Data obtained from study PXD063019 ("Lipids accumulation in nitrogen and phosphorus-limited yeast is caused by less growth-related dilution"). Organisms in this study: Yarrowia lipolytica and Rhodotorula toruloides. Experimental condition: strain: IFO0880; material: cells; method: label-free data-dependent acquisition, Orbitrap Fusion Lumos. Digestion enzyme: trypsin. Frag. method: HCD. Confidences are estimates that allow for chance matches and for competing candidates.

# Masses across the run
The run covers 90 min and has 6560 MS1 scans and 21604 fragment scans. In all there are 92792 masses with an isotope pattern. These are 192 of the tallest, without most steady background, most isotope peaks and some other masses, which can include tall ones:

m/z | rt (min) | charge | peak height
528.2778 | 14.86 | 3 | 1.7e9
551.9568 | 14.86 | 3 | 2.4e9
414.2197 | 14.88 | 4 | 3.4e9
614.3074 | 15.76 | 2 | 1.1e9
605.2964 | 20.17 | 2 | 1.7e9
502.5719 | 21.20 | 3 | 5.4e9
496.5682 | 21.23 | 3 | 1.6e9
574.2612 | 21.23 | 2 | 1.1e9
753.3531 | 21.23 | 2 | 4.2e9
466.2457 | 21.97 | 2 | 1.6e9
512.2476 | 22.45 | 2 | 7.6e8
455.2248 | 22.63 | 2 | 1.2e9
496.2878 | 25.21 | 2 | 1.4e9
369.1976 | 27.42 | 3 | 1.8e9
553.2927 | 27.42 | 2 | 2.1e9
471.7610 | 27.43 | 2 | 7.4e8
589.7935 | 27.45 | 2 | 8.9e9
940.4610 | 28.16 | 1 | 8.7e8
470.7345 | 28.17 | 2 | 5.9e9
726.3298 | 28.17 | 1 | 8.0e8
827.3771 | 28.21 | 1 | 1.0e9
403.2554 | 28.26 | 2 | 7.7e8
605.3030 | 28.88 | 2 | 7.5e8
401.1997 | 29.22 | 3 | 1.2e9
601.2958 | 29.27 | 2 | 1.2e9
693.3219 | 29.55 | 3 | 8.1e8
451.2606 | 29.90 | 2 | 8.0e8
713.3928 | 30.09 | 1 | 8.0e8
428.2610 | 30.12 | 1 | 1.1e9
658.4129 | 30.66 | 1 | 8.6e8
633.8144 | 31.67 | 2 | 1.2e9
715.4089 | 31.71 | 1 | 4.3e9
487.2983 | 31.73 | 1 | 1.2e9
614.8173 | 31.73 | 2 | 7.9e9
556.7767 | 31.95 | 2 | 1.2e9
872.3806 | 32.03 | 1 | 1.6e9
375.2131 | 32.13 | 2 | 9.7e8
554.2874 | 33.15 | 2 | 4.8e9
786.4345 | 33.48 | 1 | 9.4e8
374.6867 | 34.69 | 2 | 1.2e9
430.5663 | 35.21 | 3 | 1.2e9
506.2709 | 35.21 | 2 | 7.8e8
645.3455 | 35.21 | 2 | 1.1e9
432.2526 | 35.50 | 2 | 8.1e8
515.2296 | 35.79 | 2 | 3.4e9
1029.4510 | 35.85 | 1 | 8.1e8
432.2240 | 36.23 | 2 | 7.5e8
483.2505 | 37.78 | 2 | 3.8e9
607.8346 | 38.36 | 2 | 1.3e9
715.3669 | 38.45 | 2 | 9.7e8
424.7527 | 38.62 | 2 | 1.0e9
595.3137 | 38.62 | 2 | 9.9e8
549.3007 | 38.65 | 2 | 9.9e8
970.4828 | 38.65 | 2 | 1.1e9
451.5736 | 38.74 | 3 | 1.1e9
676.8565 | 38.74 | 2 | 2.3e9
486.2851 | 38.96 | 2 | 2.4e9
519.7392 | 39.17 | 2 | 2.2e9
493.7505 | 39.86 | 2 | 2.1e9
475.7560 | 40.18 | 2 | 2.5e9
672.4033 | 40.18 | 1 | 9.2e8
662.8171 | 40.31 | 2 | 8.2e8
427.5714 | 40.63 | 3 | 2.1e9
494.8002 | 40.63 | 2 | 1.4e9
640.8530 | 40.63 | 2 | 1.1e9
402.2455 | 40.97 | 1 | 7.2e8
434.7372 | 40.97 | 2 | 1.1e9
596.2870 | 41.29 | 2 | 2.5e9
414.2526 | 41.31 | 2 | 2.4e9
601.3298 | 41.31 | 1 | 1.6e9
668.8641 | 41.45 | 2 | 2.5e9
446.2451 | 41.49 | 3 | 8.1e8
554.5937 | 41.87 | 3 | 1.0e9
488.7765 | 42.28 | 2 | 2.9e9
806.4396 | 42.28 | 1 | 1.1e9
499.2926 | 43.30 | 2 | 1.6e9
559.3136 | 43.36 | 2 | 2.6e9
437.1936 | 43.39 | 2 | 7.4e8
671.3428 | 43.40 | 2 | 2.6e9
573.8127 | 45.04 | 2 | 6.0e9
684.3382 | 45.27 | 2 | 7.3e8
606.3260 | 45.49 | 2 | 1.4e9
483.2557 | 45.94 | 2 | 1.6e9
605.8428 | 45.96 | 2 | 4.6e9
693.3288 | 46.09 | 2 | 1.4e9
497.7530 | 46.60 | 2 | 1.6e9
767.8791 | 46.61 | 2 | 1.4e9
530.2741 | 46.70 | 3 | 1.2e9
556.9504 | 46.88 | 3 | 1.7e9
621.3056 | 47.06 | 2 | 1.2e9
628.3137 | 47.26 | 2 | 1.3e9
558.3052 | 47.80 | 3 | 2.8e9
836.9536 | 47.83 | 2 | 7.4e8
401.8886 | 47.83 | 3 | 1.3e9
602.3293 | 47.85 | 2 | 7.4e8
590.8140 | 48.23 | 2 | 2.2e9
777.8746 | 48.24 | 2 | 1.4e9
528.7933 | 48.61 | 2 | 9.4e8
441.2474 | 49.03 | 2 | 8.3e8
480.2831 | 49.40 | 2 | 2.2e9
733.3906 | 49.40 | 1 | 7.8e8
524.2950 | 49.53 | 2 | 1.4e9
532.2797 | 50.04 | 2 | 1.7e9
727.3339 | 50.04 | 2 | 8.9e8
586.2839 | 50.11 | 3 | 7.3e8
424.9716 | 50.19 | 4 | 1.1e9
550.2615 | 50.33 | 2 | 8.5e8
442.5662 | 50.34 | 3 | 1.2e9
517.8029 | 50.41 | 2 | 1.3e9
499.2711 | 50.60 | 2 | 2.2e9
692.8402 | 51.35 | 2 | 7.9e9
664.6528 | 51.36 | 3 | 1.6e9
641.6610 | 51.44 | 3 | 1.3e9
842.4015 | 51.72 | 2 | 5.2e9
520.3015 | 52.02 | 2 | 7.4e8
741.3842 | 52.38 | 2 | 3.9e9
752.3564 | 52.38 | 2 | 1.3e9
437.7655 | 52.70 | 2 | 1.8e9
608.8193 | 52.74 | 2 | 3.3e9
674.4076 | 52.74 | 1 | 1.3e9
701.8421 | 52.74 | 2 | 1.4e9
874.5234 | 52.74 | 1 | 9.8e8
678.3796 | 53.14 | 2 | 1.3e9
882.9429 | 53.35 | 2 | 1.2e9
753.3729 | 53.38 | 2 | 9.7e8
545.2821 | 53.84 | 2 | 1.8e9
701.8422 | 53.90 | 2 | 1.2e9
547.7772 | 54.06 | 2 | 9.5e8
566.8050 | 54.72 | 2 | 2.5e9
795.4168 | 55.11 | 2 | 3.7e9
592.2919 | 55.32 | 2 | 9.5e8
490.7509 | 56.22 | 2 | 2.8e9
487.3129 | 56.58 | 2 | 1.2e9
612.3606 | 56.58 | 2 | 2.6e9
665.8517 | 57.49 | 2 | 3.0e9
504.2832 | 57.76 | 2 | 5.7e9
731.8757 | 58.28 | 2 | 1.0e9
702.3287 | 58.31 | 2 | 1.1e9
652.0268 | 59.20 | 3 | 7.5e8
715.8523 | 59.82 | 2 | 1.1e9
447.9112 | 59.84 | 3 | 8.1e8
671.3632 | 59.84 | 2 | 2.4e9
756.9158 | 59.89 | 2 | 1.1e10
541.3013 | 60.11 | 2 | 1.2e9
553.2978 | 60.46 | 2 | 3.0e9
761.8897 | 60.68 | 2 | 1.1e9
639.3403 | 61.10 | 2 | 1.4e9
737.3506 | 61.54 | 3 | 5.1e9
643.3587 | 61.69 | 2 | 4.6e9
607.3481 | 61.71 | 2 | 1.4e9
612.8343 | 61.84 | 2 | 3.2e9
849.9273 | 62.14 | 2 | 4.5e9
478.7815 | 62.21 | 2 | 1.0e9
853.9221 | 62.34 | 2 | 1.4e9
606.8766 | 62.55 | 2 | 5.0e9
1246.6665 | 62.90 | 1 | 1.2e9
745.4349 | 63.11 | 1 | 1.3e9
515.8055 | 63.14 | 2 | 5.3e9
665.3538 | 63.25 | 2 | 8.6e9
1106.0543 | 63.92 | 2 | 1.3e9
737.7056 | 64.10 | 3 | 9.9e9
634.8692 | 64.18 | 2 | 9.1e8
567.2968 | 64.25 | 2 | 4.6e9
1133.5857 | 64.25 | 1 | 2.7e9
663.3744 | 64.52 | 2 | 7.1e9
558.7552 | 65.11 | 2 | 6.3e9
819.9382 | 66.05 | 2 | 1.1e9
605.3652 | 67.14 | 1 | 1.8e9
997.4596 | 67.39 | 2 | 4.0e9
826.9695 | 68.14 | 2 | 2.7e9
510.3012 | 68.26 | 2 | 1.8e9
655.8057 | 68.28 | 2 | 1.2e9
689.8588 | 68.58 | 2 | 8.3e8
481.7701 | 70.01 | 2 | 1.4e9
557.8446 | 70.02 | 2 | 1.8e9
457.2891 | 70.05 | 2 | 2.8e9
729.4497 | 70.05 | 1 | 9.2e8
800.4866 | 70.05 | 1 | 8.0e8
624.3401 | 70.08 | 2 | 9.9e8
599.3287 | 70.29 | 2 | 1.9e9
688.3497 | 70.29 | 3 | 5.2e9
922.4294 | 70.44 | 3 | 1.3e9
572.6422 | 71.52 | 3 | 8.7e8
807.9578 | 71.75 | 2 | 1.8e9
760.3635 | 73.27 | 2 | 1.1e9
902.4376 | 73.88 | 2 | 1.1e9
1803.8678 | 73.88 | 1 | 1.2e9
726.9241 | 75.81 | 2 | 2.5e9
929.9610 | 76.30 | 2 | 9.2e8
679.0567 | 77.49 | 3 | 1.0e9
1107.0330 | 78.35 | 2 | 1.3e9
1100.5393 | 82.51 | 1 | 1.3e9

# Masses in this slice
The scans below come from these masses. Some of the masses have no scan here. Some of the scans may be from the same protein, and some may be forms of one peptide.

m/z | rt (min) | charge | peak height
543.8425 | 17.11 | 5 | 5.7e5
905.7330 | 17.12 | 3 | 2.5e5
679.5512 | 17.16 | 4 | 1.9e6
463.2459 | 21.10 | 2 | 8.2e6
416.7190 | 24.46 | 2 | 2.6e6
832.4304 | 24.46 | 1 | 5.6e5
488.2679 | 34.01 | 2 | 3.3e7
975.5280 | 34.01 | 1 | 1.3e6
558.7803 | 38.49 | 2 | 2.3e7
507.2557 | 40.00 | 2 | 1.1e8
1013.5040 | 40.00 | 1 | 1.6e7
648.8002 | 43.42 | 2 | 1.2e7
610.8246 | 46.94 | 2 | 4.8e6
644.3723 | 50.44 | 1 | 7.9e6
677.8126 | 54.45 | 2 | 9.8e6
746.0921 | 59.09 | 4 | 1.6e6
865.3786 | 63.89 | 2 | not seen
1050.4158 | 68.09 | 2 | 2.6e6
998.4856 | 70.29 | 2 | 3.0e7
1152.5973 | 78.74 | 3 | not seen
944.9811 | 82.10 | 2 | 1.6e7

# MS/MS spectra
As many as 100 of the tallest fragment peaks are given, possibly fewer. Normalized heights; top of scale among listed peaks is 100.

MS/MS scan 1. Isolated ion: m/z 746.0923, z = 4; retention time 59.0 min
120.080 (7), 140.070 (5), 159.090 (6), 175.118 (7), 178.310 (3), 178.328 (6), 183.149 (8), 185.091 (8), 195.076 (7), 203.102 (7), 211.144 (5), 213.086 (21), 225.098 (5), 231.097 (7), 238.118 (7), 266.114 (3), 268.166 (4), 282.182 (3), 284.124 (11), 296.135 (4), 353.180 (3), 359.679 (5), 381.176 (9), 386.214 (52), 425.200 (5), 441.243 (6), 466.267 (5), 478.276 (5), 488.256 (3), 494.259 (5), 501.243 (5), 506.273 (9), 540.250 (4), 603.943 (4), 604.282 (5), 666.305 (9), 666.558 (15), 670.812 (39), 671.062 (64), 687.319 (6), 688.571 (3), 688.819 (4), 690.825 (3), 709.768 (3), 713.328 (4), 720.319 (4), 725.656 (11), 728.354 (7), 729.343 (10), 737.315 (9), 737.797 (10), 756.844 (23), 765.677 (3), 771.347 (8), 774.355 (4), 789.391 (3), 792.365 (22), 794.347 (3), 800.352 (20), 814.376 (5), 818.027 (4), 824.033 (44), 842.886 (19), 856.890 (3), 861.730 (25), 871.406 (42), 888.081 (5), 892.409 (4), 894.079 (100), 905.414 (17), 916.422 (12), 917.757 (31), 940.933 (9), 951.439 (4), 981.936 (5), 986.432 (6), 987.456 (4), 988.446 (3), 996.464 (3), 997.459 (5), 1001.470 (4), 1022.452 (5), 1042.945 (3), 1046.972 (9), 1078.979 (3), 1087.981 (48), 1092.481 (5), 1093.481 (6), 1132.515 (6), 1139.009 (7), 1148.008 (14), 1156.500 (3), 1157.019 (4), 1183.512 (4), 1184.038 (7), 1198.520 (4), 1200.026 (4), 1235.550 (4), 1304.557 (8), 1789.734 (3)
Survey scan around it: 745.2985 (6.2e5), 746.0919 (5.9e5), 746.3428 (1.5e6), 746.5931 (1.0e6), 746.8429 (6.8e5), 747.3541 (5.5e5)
Labelled peaks: 894.079 (y24^3) | 671.062 (y24^4+i) | 386.214 (y3) | 1087.981 (y19^2) | 824.033 (y22^3) | 871.406 (y7) | 670.812 (y24^4) | 917.757 (y25^3) | 861.730 (y23^3) | 756.844 (y13^2) | 792.365 (y14^2) | 213.086 (b2-H2O) | 800.352 (y21^3) | 842.886 (y15^2) | 1148.008 (b22^2) | 916.422 (y16^2) | 725.656 (y19^3) | 284.124 (b3-H2O) | 1046.972 (b20-H2O^2) | 506.273 (int. PLASH) | 381.176 (b4-H2O) | 183.149 (int. PL-CO) | 771.347 (y20^3) | 185.091 (int. PS) | 1139.009 (b22-H2O^2) | 203.102 (a2) | 231.097 (b2) | 120.080 (Imm-F) | 175.118 (y1) | 159.090 (Imm-W) | 1132.515 (b11-H2O) | 687.319 (y5) | 986.432 (y8) | 225.098 (int. SH) | 981.936 (y17^2) | 814.376 (b16^2) | 501.243 (y4) | 494.259 (b5-H2O) | 211.144 (int. PL) | 1200.026 (y21^2) | 951.439 (y26^3) | 688.819 (y25^4+i) | 1235.550 (y22^2) | 1198.520 (y10) | 774.355 (y6) | 713.328 (y12^2) | 1001.470 (b10-H2O) | 296.135 (int. ASH) | 789.391 (b8-H2O) | 1156.500 (y20^2) | 1078.979 (y19-H2O^2) | 282.182 (int. APL) | 688.571 (y25^4) | 765.677 (b22^3)
Suggested sequence: ETAPLASHPDMFTASARPDDPSWDPNR, 0.99

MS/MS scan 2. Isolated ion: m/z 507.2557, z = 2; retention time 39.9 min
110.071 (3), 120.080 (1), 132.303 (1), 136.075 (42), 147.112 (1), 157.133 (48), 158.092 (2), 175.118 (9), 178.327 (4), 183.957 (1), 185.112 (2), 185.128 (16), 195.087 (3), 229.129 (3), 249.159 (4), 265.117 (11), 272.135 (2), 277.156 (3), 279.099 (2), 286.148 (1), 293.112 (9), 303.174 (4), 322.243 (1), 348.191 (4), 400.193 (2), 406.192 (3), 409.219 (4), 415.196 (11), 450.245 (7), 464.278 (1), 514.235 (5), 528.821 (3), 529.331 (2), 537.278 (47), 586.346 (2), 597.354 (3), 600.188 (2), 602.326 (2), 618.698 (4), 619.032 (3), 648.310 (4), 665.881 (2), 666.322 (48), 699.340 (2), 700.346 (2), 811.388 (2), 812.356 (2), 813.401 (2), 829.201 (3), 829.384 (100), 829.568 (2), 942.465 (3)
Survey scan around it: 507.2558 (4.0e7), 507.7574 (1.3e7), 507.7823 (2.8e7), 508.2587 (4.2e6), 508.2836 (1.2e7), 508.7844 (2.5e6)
Labelled peaks: 829.384 (y6) | 157.133 (a2) | 666.322 (y5) | 537.278 (y4) | 136.075 (Imm-Y) | 185.128 (b2) | 265.117 (int. YE-CO) | 415.196 (y6^2) | 293.112 (int. YE) | 175.118 (y1) | 450.245 (y3) | 648.310 (y5-H2O) | 303.174 (y2) | 348.191 (b3) | 249.159 (int. LY-CO) | 942.465 (y7) | 406.192 (y6-H2O^2) | 277.156 (int. LY) | 158.092 (y1-NH3) | 812.356 (y6-NH3) | 286.148 (y2-NH3) | 120.080 (Imm-F)
Suggested sequence: ALYESFQR, 0.98

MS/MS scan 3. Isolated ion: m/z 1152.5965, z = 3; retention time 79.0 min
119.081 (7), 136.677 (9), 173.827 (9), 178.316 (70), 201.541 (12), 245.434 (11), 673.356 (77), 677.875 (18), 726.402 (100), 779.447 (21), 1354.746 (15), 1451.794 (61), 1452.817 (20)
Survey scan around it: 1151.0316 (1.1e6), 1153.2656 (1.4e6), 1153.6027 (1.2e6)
Labelled peaks: 726.402 (y15^2) | 673.356 (y7) | 1451.794 (y15) | 677.875 (y14^2) | 1354.746 (y14)
Suggested sequence: SALHPSAPTSQSGLDGGGITGLPPPAVAFVPPGTSSK, 0.60; else anything else, 0.40

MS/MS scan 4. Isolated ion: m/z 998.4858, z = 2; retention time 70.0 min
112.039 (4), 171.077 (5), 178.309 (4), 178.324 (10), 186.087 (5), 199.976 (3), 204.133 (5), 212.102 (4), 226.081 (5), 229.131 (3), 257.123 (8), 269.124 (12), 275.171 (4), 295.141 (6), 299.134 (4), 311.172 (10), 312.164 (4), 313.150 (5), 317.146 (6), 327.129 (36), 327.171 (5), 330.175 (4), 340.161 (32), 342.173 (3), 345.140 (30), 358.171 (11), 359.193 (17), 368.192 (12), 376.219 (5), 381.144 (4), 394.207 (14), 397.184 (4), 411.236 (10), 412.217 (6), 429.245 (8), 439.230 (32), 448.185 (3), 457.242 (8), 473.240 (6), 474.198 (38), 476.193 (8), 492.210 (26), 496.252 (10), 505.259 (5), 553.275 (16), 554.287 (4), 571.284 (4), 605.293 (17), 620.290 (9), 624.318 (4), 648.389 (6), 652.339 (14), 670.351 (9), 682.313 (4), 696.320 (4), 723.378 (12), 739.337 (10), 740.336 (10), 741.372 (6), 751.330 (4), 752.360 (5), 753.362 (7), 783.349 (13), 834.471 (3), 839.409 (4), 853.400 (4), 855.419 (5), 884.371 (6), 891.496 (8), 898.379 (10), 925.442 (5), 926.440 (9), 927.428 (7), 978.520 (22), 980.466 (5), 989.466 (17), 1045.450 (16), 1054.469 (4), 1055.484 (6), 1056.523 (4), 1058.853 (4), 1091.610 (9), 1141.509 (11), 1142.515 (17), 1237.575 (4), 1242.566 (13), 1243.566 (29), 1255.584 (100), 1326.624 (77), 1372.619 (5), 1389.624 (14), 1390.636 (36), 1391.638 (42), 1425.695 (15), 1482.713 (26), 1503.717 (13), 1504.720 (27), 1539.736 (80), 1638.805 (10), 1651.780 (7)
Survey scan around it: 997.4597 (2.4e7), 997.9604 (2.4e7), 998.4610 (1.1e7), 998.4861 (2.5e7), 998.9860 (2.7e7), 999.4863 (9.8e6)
Labelled peaks: 1255.584 (y11) | 1539.736 (y15) | 1326.624 (y12) | 340.161 (b5-H2O) | 439.230 (b6-H2O) | 1482.713 (y14) | 359.193 (y4-NH3) | 553.275 (b8-H2O) | 1045.450 (y9) | 1425.695 (y13) | 652.339 (b9-H2O) | 783.349 (y7) | 723.378 (b10-H2O) | 358.171 (b5) | 1141.509 (y10-NH3) | 1638.805 (y16) | 898.379 (y8) | 496.252 (b7-H2O) | 620.290 (y6) | 670.351 (b9) | 457.242 (b6) | 429.245 (a6) | 257.123 (b4) | 473.240 (int. PIFD) | 186.087 (b3) | 505.259 (y5) | 925.442 (y19-H2O^2) | 204.133 (y2) | 376.219 (y4) | 275.171 (y3) | 1237.575 (y11-H2O) | 330.175 (a5) | 571.284 (b8) | 751.330 (int. PIFDYD) | 229.131 (a4)
Suggested sequence: AGGATVGGVAPIFDYDETAGK, 0.99

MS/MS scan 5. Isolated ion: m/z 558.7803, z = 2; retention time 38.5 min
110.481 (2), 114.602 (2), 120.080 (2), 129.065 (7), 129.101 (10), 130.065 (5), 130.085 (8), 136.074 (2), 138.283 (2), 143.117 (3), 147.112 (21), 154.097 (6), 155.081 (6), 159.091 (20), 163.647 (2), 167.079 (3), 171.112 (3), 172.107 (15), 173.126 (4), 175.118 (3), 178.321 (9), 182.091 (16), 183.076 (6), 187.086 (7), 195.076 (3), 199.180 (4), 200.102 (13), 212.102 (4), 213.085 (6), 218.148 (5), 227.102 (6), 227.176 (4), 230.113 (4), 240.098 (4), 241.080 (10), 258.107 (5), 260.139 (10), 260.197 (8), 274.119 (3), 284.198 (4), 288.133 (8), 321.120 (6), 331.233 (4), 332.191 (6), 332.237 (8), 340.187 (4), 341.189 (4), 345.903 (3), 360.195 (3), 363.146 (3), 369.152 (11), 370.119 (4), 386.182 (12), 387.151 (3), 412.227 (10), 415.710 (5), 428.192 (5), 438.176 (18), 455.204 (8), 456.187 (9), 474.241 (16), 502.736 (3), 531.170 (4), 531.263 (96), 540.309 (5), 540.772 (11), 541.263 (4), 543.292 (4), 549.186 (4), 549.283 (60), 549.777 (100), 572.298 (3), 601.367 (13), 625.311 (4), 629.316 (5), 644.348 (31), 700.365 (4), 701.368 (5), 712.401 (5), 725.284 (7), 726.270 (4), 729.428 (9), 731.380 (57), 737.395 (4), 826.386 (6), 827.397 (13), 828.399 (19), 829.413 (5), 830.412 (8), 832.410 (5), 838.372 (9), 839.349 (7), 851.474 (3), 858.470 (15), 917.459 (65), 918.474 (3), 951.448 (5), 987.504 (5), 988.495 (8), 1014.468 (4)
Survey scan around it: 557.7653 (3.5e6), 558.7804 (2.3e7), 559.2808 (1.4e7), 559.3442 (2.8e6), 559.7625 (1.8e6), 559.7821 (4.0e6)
Labelled peaks: 549.777 (parent-H2O^2) | 531.263 (y7) | 917.459 (y10) | 731.380 (y9) | 644.348 (y8) | 159.091 (Imm-W) | 182.091 (b2-H2O) | 474.241 (y6) | 172.107 (a2) | 200.102 (b2) | 386.182 (b3) | 369.152 (b3-NH3) | 456.187 (b4-NH3) | 455.204 (b4-H2O) | 988.495 (y11) | 129.065 (int. GA) | 183.076 (b2-NH3) | 625.311 (b6-H2O) | 274.119 (int. WS) | 360.195 (y4) | 175.118 (y1) | 171.112 (int. LG) | 143.117 (int. LG-CO)
Suggested sequence: QAWSLGGGGGAR, 0.99

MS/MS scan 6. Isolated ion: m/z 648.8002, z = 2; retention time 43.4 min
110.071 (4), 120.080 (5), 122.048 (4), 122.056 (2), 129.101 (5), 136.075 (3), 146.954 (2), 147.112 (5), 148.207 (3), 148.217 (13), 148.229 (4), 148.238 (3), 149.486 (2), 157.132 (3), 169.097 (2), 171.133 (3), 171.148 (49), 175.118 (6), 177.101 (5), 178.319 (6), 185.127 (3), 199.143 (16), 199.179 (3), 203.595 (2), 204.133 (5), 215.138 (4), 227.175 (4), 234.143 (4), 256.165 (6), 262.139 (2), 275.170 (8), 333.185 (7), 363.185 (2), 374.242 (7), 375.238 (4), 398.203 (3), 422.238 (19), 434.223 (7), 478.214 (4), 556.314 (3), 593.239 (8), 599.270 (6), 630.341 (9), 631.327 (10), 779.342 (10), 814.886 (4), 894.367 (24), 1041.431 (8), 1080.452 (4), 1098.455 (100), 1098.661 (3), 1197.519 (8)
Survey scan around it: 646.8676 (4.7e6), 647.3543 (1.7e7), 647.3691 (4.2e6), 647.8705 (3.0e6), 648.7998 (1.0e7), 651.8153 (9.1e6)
Labelled peaks: 1098.455 (y10) | 171.148 (a2) | 894.367 (y8) | 199.143 (b2) | 779.342 (y7) | 1041.431 (y9) | 1197.519 (y11) | 593.239 (y5) | 256.165 (b3) | 599.270 (y11^2) | 120.080 (Imm-F) | 129.101 (y1-H2O) | 147.112 (y1) | 1080.452 (y10-H2O) | 478.214 (y4) | 234.143 (y2) | 363.185 (y3)
Suggested sequence: VVGFDSVDDESK, 0.99

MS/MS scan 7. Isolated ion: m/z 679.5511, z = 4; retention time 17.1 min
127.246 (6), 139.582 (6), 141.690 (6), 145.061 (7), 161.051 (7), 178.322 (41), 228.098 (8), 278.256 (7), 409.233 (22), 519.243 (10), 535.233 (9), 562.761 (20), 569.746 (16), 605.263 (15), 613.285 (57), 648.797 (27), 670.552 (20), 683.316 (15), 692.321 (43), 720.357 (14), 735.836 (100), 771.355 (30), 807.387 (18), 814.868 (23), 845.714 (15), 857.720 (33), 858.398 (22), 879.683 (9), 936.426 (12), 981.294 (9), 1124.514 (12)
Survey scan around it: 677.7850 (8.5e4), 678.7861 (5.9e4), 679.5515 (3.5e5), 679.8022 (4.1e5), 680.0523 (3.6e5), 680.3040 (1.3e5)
Labelled peaks: 735.836 (y14^2) | 613.285 (y11^2) | 692.321 (y13^2) | 857.720 (y26^3) | 771.355 (y15^2) | 648.797 (y12^2) | 814.868 (y16^2) | 409.233 (y3) | 562.761 (y10^2) | 807.387 (y7) | 683.316 (y13-H2O^2) | 720.357 (y6) | 1124.514 (y10) | 936.426 (y8) | 519.243 (y9^2) | 535.233 (b12-H2O^2) | 145.061 (b2)
Suggested sequence: GSDSSAHSIGTSSASSATSTESSSHPHR, 0.99

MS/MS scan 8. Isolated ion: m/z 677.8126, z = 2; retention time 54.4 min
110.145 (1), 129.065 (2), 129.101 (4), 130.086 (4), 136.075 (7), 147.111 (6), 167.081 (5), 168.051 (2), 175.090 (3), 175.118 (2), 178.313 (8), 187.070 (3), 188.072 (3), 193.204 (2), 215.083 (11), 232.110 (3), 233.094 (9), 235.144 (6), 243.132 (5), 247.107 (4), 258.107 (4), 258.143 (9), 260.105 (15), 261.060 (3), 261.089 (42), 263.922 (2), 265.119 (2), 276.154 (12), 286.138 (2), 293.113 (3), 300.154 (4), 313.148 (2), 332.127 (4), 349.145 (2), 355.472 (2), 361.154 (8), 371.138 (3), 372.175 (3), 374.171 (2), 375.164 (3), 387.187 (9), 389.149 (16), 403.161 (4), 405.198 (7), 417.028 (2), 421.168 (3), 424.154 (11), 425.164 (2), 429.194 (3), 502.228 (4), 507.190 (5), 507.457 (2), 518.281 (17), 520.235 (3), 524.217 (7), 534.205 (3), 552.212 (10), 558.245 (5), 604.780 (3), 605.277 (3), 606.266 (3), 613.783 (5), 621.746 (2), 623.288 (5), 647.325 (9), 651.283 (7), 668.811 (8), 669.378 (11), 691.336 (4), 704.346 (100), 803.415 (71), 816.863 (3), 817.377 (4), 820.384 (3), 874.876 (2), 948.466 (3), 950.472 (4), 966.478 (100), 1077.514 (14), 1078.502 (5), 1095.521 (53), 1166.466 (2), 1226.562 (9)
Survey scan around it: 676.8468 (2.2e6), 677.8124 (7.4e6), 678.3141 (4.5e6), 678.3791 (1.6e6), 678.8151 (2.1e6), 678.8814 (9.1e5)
Labelled peaks: 966.478 (y8) | 704.346 (y6) | 803.415 (y7) | 1095.521 (y9) | 261.089 (int. ME) | 518.281 (y4) | 389.149 (b4) | 260.105 (b3) | 1077.514 (y9-H2O) | 276.154 (y2) | 424.154 (int. MEY) | 552.212 (b5) | 233.094 (int. ME-CO) | 647.325 (y5) | 1226.562 (y10) | 258.143 (y2-H2O) | 387.187 (y3-H2O) | 361.154 (a4) | 668.811 (parent-H2O^2) | 405.198 (y3) | 524.217 (a5) | 136.075 (Imm-Y) | 651.283 (b6) | 147.111 (y1) | 243.132 (int. EL) | 613.783 (y10^2) | 1078.502 (y9-NH3) | 623.288 (a6) | 129.101 (y1-H2O) | 130.086 (y1-NH3) | 300.154 (int. GEL) | 332.127 (int. AME) | 232.110 (a3) | 371.138 (b4-H2O) | 948.466 (y8-H2O) | 605.277 (y10-NH3^2) | 534.205 (b5-H2O) | 187.070 (int. GE) | 293.113 (int. EY) | 372.175 (int. ELE) | 604.780 (y10-H2O^2) | 129.065 (b2) | 286.138 (int. VGE) | 265.119 (int. EY-CO)
Suggested sequence: GAMEYVGELEEK, 0.99

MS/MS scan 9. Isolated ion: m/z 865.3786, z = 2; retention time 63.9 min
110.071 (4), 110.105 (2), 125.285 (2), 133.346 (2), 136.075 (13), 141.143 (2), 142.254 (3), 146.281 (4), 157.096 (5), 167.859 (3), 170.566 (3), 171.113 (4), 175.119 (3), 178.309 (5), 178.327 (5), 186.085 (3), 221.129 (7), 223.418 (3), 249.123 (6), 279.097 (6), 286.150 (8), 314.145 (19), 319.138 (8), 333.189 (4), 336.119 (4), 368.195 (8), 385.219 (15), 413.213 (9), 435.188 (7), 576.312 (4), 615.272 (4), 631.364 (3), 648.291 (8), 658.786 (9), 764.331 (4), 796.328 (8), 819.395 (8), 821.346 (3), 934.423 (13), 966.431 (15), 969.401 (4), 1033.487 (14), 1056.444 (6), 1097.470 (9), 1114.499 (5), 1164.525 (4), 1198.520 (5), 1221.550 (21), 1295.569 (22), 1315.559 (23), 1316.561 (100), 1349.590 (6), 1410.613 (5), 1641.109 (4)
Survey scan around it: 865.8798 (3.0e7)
Labelled peaks: 1295.569 (y11) | 966.431 (y8) | 934.423 (b9) | 136.075 (Imm-Y) | 1097.470 (y9) | 648.291 (y11^2) | 796.328 (y6) | 319.138 (y2) | 435.188 (b4) | 1198.520 (y10) | 157.096 (b2) | 1410.613 (y12) | 336.119 (int. GYD) | 764.331 (b7) | 110.071 (Imm-H) | 615.272 (b6-H2O) | 821.346 (b8)
Suggested sequence: VGYDPTMGIDAYQHY, 0.99

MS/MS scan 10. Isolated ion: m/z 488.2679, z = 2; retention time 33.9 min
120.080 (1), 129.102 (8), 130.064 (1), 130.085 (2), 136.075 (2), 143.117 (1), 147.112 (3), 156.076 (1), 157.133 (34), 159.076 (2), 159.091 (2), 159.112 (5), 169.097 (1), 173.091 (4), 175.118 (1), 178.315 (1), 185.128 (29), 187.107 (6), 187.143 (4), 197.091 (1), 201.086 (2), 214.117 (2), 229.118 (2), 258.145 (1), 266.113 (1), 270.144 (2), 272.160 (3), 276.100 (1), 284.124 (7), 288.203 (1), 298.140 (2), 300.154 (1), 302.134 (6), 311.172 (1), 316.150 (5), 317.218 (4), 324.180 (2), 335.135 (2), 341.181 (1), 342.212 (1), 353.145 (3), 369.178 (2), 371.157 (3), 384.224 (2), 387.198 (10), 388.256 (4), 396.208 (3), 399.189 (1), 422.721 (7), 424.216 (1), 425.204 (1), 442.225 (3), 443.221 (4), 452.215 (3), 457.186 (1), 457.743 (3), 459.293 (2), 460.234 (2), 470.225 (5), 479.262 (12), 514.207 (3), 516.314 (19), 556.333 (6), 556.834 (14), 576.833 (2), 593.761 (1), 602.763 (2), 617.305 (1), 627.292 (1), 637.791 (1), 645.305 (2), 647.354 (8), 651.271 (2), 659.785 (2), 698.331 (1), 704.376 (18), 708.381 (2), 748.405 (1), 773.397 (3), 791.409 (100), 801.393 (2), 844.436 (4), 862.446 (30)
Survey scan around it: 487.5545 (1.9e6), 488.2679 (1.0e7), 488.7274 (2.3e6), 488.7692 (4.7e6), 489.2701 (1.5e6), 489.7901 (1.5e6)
Labelled peaks: 791.409 (y9) | 157.133 (a2) | 862.446 (y10) | 185.128 (b2) | 516.314 (y6) | 704.376 (y8) | 479.262 (parent-H2O^2) | 387.198 (y9-H2O^2) | 129.102 (y1-H2O) | 647.354 (y7) | 422.721 (y10-H2O^2) | 844.436 (y10-H2O) | 317.218 (y3) | 388.256 (y4) | 147.112 (y1) | 396.208 (y9^2) | 272.160 (b3) | 773.397 (y9-H2O) | 459.293 (y5) | 324.180 (y7^2) | 130.085 (y1-NH3) | 159.076 (int. AS) | 311.172 (b4-H2O) | 698.331 (b9-H2O) | 276.100 (int. SGM)
Suggested sequence: LASGMGAAGIK, 0.99

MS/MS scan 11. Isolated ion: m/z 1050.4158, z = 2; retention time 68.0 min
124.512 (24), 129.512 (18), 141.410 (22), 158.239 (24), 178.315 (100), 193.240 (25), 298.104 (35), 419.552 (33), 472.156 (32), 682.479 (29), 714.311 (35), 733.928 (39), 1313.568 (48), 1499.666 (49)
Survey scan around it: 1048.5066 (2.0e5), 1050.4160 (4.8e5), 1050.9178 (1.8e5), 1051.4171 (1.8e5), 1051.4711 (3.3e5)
Labelled peaks: 1499.666 (y13) | 1313.568 (y11) | 714.311 (y5) | 472.156 (b4)
Suggested sequence: C(+125.05)GGEEGEEGGGWIMC(+125.05)HAK, 0.60; else anything else, 0.40

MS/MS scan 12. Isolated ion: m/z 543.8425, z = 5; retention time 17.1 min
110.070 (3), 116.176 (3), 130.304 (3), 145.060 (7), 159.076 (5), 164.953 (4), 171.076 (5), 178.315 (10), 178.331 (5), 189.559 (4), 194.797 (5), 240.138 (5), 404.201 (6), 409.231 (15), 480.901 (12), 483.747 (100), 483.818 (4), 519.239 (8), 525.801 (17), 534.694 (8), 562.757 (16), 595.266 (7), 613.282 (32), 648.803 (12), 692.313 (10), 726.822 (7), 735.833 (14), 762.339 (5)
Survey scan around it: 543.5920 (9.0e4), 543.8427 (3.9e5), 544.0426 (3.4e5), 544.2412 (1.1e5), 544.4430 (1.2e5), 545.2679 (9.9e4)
Same neutral mass as scan 7, at another charge and at about the same time. Shared peaks include that scan's b2, y3, y9^2, y10^2, y11^2, y12^2, y13^2 and y14^2.
Labelled peaks: 613.282 (y11^2) | 562.757 (y10^2) | 409.231 (y3) | 735.833 (y14^2) | 648.803 (y12^2) | 692.313 (y13^2) | 519.239 (y9^2) | 726.822 (y14-H2O^2) | 145.060 (b2) | 404.201 (y7^2) | 762.339 (y15-H2O^2) | 159.076 (int. SA) | 110.070 (Imm-H)
Suggested sequence: GSDSSAHSIGTSSASSATSTESSSHPHR, 0.90

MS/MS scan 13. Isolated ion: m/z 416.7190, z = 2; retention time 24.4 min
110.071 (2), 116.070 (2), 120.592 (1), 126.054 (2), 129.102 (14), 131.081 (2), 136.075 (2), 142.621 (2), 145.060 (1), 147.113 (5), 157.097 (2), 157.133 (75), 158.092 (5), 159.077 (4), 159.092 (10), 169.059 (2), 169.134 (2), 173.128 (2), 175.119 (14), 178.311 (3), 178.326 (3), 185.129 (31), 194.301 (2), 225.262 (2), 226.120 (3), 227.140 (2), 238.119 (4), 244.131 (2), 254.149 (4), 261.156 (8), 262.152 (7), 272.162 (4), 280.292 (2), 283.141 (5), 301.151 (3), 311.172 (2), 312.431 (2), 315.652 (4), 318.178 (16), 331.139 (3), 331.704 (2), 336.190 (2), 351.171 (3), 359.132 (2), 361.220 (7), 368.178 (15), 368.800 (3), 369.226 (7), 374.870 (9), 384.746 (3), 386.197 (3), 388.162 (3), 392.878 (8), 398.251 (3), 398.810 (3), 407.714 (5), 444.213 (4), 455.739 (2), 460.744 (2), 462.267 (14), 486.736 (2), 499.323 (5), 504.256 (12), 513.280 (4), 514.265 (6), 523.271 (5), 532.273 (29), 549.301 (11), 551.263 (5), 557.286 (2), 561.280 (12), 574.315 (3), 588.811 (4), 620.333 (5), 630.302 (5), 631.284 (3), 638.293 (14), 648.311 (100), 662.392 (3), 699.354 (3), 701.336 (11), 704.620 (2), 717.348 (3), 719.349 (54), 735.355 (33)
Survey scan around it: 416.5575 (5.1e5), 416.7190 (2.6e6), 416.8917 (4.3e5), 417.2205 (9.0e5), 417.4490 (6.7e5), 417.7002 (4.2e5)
Labelled peaks: 648.311 (y6) | 157.133 (a2) | 719.349 (y7) | 185.129 (b2) | 318.178 (y3) | 129.102 (y1-H2O) | 561.280 (y5) | 504.256 (y4) | 701.336 (y7-H2O) | 159.092 (Imm-W) | 261.156 (y2) | 147.113 (y1) | 630.302 (y6-H2O) | 407.714 (parent-H2O^2) | 254.149 (b3-H2O) | 272.162 (b3) | 159.077 (int. AS) | 315.652 (y6-H2O^2) | 388.162 (int. SGWG) | 351.171 (y7-H2O^2) | 301.151 (y3-NH3) | 631.284 (y6-NH3) | 331.139 (int. SGW) | 311.172 (b4-H2O) | 244.131 (y2-NH3) | 131.081 (int. AS-CO) | 145.060 (int. SG)
Suggested sequence: LASGWGNK, 0.99

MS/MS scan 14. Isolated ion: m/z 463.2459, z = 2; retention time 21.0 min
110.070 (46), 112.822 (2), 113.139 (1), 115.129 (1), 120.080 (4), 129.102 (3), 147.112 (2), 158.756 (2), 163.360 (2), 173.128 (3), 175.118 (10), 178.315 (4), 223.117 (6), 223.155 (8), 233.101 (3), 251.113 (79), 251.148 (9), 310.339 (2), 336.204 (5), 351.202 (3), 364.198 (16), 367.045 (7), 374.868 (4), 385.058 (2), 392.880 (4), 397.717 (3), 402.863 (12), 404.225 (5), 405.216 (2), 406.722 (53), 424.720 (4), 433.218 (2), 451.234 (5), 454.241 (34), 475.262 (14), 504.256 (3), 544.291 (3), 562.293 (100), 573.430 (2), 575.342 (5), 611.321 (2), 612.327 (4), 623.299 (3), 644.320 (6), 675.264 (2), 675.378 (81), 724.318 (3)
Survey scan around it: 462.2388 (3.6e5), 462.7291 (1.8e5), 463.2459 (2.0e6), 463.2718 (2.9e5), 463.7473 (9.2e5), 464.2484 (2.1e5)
Labelled peaks: 562.293 (y5) | 675.378 (y6) | 251.113 (b2) | 406.722 (y7^2) | 110.070 (Imm-H) | 454.241 (parent-H2O^2) | 364.198 (b3) | 475.262 (y4) | 175.118 (y1) | 251.148 (int. HL) | 223.155 (int. HL-CO) | 223.117 (a2) | 404.225 (y3) | 451.234 (b4) | 336.204 (a3) | 233.101 (b2-H2O) | 504.256 (b5-H2O) | 397.717 (y7-H2O^2) | 433.218 (b4-H2O)
Suggested sequence: (+42.01)-AHLSATQR, 0.99

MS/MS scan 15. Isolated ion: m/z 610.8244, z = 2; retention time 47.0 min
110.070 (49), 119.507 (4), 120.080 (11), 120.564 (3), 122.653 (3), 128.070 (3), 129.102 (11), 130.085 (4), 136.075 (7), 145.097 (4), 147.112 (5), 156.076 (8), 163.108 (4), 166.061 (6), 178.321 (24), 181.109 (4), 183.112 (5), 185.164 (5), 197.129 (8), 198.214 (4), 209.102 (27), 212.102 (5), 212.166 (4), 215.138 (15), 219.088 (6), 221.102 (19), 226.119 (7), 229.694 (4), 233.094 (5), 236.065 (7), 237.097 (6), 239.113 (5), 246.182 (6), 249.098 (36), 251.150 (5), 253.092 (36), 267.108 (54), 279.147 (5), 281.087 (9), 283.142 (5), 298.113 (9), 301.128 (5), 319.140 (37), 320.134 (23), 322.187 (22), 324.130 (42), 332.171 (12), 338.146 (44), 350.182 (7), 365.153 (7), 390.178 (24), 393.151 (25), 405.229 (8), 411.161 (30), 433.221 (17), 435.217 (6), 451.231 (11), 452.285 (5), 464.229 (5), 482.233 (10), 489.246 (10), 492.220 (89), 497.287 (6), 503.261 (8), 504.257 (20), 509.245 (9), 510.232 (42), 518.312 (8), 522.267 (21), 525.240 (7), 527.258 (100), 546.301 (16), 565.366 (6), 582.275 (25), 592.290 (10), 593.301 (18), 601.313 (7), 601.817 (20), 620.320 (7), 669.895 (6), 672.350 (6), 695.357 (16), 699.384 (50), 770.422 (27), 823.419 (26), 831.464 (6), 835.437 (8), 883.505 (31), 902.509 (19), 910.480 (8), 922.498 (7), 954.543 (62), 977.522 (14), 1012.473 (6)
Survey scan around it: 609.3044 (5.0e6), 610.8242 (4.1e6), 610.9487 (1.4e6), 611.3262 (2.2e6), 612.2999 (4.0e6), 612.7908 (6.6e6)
Labelled peaks: 954.543 (y9) | 267.108 (b2) | 699.384 (y6) | 110.070 (Imm-H) | 338.146 (b3) | 319.140 (y2) | 249.098 (b2-H2O) | 883.505 (y8) | 770.422 (y7) | 390.178 (y3) | 320.134 (b3-H2O) | 322.187 (int. HAL) | 522.267 (b5) | 601.817 (parent-H2O^2) | 504.257 (b5-H2O) | 902.509 (b9) | 433.221 (b4-H2O) | 546.301 (y10^2) | 451.231 (b4) | 518.312 (int. PVIAH) | 503.261 (y4) | 136.075 (Imm-Y) | 601.313 (b6-H2O) | 831.464 (b8) | 301.128 (y2-H2O) | 239.113 (a2)
Suggested sequence: EHALAPVIAHY, 0.99

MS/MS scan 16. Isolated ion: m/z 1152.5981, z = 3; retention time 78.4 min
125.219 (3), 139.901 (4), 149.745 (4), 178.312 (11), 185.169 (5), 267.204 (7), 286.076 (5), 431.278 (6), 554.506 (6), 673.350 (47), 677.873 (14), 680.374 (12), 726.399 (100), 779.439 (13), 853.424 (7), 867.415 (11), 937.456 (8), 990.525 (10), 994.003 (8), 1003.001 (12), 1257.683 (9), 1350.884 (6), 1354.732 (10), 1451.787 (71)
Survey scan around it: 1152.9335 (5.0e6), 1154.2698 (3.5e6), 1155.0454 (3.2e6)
Labelled peaks: 726.399 (y15^2) | 1451.787 (y15) | 673.350 (y7) | 677.873 (y14^2) | 1003.001 (b22^2) | 990.525 (y10) | 1354.732 (y14) | 1257.683 (y13) | 994.003 (b22-H2O^2) | 937.456 (b21-H2O^2)
Suggested sequence: SALHPSAPTSQSGLDGGGITGLPPPAVAFVPPGTSSK, 0.60; else anything else, 0.40

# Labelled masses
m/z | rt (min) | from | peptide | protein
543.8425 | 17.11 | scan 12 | GSDSSAHSIGTSSASSATSTESSSHPHR | Uncharacterized protein (A0A0K3CQ80)
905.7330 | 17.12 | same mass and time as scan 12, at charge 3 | GSDSSAHSIGTSSASSATSTESSSHPHR | Uncharacterized protein (A0A0K3CQ80)
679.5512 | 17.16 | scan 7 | GSDSSAHSIGTSSASSATSTESSSHPHR | Uncharacterized protein (A0A0K3CQ80)
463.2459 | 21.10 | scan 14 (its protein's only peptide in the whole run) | (+42.01)-AHLSATQR | cAMP phosphodiesterases class-II-domain containing protein (A0A2T0ACA9) (rests on one peptide)
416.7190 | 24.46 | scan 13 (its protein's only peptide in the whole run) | LASGWGNK | RRM domain-containing protein (A0A0K3CIL2) (rests on one peptide)
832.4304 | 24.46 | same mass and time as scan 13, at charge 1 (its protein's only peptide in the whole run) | LASGWGNK | RRM domain-containing protein (A0A0K3CIL2) (rests on one peptide)
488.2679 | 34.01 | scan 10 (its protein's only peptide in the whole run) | LASGMGAAGIK | Transcription initiation factor IIF subunit beta (A0A0K3CLB1) (rests on one peptide)
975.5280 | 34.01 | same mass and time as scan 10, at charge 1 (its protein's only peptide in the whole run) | LASGMGAAGIK | Transcription initiation factor IIF subunit beta (A0A0K3CLB1) (rests on one peptide)
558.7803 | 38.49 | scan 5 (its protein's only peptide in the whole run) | QAWSLGGGGGAR | Proteophosphoglycan ppg4 (A0A2T0AEJ5) (rests on one peptide)
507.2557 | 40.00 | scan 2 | ALYESFQR | AMP deaminase (A0A0K3CQE8)
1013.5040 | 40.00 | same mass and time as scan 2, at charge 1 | ALYESFQR | AMP deaminase (A0A0K3CQE8)
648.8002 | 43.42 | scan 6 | VVGFDSVDDESK | AMP deaminase (A0A0K3CQE8)
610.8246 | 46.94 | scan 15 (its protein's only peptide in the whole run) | EHALAPVIAHY | Autophagy-related protein 16 domain protein (A0A511KJT0) (rests on one peptide)
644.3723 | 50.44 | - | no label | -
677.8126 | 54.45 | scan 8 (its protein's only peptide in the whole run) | GAMEYVGELEEK | dynamin GTPase (A0A0K3CRS7) (rests on one peptide)
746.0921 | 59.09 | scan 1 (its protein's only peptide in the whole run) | ETAPLASHPDMFTASARPDDPSWDPNR | Glutathione hydrolase (A0A0K3CRJ7) (rests on one peptide)
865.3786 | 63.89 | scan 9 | VGYDPTMGIDAYQHY | histidine kinase (A0A0K3C9L4)
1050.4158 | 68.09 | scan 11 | C(+125.05)GGEEGEEGGGWIMC(+125.05)HAK (uncertain) | Uncharacterized protein (A0A0K3CQ80), if the peptide is right
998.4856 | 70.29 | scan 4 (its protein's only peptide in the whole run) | AGGATVGGVAPIFDYDETAGK | DUF803 domain membrane protein (A0A0K3CIT2) (rests on one peptide)
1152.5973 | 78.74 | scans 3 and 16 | SALHPSAPTSQSGLDGGGITGLPPPAVAFVPPGTSSK (uncertain) | histidine kinase (A0A0K3C9L4), if the peptide is right
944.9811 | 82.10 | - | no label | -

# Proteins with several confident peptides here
- Scans 2 and 6: 2 peptides of AMP deaminase (FGENESH: predicted gene_16.110, A0A0K3CQE8). These scans cover residues 216-223 and 628-639 of its 934 residues.